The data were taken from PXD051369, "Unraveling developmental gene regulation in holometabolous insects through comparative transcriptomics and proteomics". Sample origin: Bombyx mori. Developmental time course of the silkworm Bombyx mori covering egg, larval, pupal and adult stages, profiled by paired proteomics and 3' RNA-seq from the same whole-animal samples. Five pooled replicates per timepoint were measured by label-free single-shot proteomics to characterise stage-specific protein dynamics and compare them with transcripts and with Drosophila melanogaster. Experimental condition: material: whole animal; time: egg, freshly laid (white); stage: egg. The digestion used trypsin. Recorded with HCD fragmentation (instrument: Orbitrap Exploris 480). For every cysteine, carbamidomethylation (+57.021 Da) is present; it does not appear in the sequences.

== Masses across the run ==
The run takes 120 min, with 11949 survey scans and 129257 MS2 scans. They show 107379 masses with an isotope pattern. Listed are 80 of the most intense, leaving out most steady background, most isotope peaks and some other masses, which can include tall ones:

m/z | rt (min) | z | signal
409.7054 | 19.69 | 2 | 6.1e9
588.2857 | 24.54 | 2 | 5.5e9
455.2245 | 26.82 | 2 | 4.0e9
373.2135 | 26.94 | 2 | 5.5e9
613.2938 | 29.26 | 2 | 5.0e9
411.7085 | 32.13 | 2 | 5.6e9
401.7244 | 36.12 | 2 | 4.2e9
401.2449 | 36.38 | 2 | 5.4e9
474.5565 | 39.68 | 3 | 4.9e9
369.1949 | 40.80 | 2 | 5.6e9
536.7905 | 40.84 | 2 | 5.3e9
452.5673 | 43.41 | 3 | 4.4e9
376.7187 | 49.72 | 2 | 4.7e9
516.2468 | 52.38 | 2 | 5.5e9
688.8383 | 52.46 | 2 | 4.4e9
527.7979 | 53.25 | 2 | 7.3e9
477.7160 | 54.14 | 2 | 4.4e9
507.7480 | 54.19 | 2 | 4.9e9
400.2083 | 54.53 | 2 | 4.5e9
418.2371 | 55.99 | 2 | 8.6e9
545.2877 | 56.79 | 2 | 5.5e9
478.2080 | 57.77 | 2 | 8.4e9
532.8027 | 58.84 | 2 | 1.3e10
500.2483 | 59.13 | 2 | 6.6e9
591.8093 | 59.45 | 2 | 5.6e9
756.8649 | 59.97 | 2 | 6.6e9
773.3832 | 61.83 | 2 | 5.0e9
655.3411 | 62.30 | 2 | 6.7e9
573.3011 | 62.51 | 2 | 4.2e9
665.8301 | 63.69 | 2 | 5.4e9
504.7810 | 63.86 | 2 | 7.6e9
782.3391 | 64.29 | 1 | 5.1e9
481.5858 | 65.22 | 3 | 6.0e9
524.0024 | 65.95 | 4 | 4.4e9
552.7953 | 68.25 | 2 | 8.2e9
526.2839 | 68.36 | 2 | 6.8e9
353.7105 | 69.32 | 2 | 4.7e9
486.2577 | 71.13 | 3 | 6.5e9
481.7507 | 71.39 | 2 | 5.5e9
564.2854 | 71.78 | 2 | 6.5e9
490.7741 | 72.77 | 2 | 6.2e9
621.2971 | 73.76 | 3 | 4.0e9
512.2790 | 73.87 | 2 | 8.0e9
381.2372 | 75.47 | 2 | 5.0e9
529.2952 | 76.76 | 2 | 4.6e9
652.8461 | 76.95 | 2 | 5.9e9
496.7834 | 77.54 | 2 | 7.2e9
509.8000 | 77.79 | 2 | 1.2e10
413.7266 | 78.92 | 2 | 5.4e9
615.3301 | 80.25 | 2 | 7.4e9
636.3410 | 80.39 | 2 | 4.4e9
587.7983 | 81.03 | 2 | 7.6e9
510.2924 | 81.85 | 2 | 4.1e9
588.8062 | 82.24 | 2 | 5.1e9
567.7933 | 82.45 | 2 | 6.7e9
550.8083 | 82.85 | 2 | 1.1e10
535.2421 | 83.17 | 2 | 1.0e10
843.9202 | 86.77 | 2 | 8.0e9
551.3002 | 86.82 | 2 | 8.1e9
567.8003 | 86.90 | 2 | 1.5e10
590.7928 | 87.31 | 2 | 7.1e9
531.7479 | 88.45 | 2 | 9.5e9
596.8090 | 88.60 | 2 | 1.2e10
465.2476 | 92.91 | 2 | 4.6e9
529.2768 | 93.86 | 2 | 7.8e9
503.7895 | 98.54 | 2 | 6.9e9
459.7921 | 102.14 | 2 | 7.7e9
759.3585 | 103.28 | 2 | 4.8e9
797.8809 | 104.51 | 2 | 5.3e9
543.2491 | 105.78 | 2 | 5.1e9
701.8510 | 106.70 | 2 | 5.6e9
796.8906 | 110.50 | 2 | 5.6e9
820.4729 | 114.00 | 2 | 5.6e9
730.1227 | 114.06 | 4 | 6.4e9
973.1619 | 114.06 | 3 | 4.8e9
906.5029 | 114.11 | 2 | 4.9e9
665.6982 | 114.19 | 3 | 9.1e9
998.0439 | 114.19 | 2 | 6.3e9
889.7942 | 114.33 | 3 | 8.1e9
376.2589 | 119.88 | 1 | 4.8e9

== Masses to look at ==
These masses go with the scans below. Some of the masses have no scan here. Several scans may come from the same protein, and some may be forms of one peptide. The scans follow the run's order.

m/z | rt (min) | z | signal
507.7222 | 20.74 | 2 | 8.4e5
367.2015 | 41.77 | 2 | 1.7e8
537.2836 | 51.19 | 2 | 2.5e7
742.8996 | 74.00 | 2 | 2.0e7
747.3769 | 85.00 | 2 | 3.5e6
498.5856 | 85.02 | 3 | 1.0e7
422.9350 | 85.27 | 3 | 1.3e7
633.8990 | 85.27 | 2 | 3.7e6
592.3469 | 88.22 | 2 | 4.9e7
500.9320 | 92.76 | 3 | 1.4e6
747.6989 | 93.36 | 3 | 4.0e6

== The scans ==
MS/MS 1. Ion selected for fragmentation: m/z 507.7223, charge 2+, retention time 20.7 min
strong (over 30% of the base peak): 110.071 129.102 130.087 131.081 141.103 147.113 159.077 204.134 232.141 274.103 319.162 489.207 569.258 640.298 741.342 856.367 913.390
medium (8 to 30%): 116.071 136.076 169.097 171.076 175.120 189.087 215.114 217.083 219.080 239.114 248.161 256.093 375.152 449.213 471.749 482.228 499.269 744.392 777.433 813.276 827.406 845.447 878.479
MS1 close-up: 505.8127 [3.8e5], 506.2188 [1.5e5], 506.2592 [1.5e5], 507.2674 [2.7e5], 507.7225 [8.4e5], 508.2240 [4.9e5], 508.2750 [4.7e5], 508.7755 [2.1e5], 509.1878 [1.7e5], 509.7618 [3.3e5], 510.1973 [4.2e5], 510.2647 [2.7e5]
Candidate: TGDTASYDGK
Assignment confidence: 0.99
Assigned peaks:
mz,ion
159.08,b2
129.10,y1-18
204.13,y2
131.08,a2
569.26,y5
274.10,b3
319.16,y3
640.30,y6
147.11,y1
741.34,y7
913.39,y9
856.37,y8
130.09,y1-17
482.23,y4
189.09,internal DT-28
136.08,imm Y
256.09,b3-18
217.08,internal DT
375.15,b4

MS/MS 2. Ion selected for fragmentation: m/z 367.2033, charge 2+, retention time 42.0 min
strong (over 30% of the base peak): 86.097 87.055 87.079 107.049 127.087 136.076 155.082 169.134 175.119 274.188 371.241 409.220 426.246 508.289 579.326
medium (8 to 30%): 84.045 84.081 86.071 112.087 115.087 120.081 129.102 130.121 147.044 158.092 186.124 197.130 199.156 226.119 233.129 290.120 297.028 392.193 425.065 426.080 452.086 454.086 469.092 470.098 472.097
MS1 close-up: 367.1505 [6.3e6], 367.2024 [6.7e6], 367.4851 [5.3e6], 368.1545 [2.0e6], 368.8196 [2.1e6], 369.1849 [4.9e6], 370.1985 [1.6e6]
Candidate: GPAVFSR
Assignment confidence: 0.60
Other possibilities: something else (confidence 0.40)
Assigned peaks:
mz,ion
175.12,y1
579.33,y5
127.09,a2
155.08,b2
409.22,y3
508.29,y4
226.12,b3
120.08,imm F
112.09,imm R-17
158.09,y1-17
392.19,y3-17

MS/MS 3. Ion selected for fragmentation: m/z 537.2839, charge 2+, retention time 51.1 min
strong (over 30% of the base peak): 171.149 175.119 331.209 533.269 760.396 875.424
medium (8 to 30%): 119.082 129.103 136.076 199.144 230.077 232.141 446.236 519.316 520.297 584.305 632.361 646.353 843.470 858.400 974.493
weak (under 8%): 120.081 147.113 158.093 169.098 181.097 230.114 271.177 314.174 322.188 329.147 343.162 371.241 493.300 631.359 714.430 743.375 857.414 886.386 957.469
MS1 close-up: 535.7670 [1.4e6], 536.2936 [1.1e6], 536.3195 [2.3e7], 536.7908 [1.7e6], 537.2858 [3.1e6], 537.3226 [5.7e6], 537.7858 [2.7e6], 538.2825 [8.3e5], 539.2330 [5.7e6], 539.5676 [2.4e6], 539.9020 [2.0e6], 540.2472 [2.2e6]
Candidate: VVDNLSDVGR
Assignment confidence: 0.99
Assigned peaks:
mz,ion
875.42,y8
171.15,a2
533.27,y5
331.21,y3
760.40,y7
175.12,y1
199.14,b2
646.35,y6
974.49,y9
858.40,y8-17
232.14,y2
446.24,y4
230.08,internal DN
314.17,b3
743.38,y7-17
158.09,y1-17
329.15,internal VDN
343.16,internal DNL
857.41,y8-18
957.47,y9-17

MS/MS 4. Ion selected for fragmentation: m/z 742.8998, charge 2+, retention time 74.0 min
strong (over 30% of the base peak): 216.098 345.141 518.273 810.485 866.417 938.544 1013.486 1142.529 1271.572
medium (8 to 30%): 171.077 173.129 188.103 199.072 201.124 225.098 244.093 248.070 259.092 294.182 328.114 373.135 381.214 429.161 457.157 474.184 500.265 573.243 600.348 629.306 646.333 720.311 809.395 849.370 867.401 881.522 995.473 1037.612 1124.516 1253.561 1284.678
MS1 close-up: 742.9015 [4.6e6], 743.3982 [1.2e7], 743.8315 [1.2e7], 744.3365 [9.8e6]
Candidate: TVSCVGAPLPAVSAR
Assignment confidence: 0.90
Assigned peaks:
mz,ion
810.49,y8
938.54,y10
173.13,a2
201.12,b2
1037.61,y11
600.35,y6
881.52,y9
1284.68,y13

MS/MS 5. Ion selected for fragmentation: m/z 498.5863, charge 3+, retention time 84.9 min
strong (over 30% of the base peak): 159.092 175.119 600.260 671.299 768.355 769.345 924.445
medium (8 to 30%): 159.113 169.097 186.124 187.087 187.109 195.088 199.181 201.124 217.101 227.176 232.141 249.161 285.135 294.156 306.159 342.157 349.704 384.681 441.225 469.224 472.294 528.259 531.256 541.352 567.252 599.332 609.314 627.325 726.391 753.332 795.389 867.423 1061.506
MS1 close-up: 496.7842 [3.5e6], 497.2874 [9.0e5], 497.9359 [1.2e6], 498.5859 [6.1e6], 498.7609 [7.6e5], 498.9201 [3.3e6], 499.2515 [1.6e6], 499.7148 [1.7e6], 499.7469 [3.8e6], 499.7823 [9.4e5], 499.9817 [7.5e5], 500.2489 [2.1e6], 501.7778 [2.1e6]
Candidate: VSVFHGVPAMYMR
Assignment confidence: 0.99
Assigned peaks:
mz,ion
768.36,y6
924.45,y8
175.12,y1
600.26,y4
671.30,y5
159.11,a2
469.22,y3
627.33,b6
169.10,b2-18
285.14,internal FH
187.11,b2
195.09,internal HG
531.26,y9^2
726.39,b7
342.16,internal FHG
441.23,internal VFHG
1061.51,y9
384.68,y6^2
294.16,internal HGV
599.33,a6
306.16,y2
867.42,y7
609.31,b6-18

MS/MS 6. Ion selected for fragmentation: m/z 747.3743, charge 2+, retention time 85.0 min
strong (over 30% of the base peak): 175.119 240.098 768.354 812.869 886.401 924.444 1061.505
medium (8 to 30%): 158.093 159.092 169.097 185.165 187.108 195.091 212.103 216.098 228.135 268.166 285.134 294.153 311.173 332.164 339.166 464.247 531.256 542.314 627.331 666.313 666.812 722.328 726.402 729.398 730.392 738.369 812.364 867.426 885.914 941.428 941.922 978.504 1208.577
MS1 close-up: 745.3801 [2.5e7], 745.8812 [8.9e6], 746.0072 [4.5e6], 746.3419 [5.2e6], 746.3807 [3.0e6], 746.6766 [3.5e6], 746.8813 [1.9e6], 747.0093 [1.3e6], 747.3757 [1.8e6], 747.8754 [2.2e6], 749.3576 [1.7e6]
Same neutral mass as scan 5, at another charge and at about the same time. The peaks in common include scan 5's b6, b7, y1, y6, y7, y8, y9 and y9^2.
Candidate: VSVFHGVPAMYMR
Assignment confidence: 0.99
Assigned peaks:
mz,ion
924.44,y8
768.35,y6
175.12,y1
1061.51,y9
268.17,b3-18
531.26,y9^2
867.43,y7
285.13,internal FH
627.33,b6
738.37,precursor-18^2
187.11,b2
1208.58,y10
169.10,b2-18
726.40,b7
158.09,y1-17

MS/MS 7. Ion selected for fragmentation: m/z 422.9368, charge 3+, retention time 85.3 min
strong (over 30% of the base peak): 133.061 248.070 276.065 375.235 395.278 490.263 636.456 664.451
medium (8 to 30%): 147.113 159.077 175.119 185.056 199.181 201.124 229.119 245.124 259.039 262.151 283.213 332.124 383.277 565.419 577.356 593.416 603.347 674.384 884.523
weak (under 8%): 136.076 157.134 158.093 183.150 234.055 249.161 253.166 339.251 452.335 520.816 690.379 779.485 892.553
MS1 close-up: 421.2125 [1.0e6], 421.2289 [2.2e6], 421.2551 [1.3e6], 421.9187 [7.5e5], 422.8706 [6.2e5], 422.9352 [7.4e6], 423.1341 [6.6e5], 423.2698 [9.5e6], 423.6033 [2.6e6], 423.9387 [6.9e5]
Candidate: LLRPIALDLSR
Assignment confidence: 0.99
Assigned peaks:
mz,ion
490.26,y4
664.45,b6
375.24,y3
636.46,a6
603.35,y5
175.12,y1
593.42,b5
262.15,y2
577.36,y10^2
383.28,b3
201.12,internal LS
565.42,a5
245.12,y2-17
199.18,a2
674.38,y6
884.52,y8
229.12,internal LD
158.09,y1-17
520.82,y9^2

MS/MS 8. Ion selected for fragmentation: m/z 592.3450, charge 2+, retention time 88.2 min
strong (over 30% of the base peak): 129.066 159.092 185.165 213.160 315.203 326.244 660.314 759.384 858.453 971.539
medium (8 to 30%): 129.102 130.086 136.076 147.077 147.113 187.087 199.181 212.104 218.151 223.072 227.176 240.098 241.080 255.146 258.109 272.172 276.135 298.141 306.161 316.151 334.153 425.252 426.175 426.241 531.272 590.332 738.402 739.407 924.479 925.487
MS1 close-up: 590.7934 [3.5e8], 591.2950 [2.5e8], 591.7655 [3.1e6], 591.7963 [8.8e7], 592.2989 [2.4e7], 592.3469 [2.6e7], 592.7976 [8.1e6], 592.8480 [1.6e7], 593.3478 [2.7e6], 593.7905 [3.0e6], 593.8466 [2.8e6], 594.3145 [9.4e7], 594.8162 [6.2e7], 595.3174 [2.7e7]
Candidate: VLLVVEQMPR
Assignment confidence: 0.99
Assigned peaks:
mz,ion
213.16,b2
185.17,a2
759.38,y6
971.54,y8
858.45,y7
660.31,y5
326.24,b3
240.10,internal EQ-18
258.11,internal EQ
531.27,y4
272.17,y2
255.15,y2-17
227.18,internal LL
199.18,internal LL-28

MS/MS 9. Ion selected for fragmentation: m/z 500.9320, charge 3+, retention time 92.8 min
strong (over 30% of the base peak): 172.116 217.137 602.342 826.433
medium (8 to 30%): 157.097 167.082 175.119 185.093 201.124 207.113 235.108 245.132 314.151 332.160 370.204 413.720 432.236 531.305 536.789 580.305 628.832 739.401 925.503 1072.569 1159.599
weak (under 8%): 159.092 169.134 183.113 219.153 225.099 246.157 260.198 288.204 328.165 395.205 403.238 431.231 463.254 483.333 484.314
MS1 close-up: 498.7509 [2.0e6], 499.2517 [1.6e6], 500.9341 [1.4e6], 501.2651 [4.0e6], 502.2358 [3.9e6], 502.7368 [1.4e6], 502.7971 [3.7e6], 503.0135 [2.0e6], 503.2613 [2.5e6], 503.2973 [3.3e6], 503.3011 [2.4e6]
Candidate: MLPSFVSHAVWAR
Assignment confidence: 0.99
Assigned peaks:
mz,ion
217.14,a2
826.43,y7
602.34,y5
739.40,y6
925.50,y8
175.12,y1
185.09,internal PS
531.31,y4
314.15,internal PSF-18
580.31,y10^2
157.10,internal PS-28
332.16,internal PSF
245.13,b2
432.24,y3
235.11,internal SF
370.20,y6^2
207.11,internal SF-28
1159.60,y10
167.08,internal PS-18
536.79,y9^2
413.72,y7^2
1072.57,y9
628.83,y11^2
159.09,imm W
463.25,y8^2
246.16,y2
225.10,internal SH
395.21,internal VSHA
431.23,internal PSFV

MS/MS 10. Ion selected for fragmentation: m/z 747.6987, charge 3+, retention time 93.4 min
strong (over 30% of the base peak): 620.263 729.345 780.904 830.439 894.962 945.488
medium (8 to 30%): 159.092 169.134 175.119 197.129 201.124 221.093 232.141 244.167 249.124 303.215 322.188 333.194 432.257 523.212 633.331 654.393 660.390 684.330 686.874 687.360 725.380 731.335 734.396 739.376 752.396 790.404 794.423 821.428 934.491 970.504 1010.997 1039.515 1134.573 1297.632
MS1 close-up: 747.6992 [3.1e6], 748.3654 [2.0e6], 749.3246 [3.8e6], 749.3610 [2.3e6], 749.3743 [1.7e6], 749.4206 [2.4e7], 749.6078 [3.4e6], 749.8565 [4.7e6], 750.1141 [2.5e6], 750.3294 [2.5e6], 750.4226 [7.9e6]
Candidate: YGMTEVGMALSNPYRPLEGR
Assignment confidence: 0.99
Assigned peaks:
mz,ion
780.90,y14^2
830.44,y15^2
945.49,y17^2
894.96,y16^2
175.12,y1
821.43,y15-18^2
232.14,y2
221.09,b2
201.12,internal LS
1039.52,y19^2
686.87,y12^2
752.40,y13^2
1011.00,y18^2

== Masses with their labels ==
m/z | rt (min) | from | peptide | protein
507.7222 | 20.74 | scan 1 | TGDTASYDGK | Uncharacterized protein (A0A8R2HQE7)
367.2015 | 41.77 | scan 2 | GPAVFSR (uncertain) | Uncharacterized protein (A0A8R2HQE7), if the peptide is right
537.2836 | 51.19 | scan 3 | VVDNLSDVGR | Uncharacterized protein (A0A8R2HQE7)
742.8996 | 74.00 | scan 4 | TVSCVGAPLPAVSAR | Uncharacterized protein (A0A8R2HQE7)
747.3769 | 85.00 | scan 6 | VSVFHGVPAMYMR | Uncharacterized protein (A0A8R2HQE7)
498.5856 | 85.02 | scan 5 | VSVFHGVPAMYMR | Uncharacterized protein (A0A8R2HQE7)
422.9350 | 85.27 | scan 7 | LLRPIALDLSR | Uncharacterized protein (A0A8R2HQE7)
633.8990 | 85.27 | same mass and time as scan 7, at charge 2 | LLRPIALDLSR | Uncharacterized protein (A0A8R2HQE7)
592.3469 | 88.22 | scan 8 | VLLVVEQMPR | Uncharacterized protein (A0A8R2HQE7)
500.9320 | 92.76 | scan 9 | MLPSFVSHAVWAR | Uncharacterized protein (A0A8R2HQE7)
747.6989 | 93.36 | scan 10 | YGMTEVGMALSNPYRPLEGR | Uncharacterized protein (A0A8R2HQE7)

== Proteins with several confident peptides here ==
- Scans 1, 3, 4, 5, 6, 7, 8, 9 and 10: 8 peptides of Uncharacterized protein (A0A8R2HQE7). These scans cover residues 161-171, 198-207, 286-298, 310-322, 378-412, 498-507 and 591-600 of its 623 residues. Scan 2 may belong here too.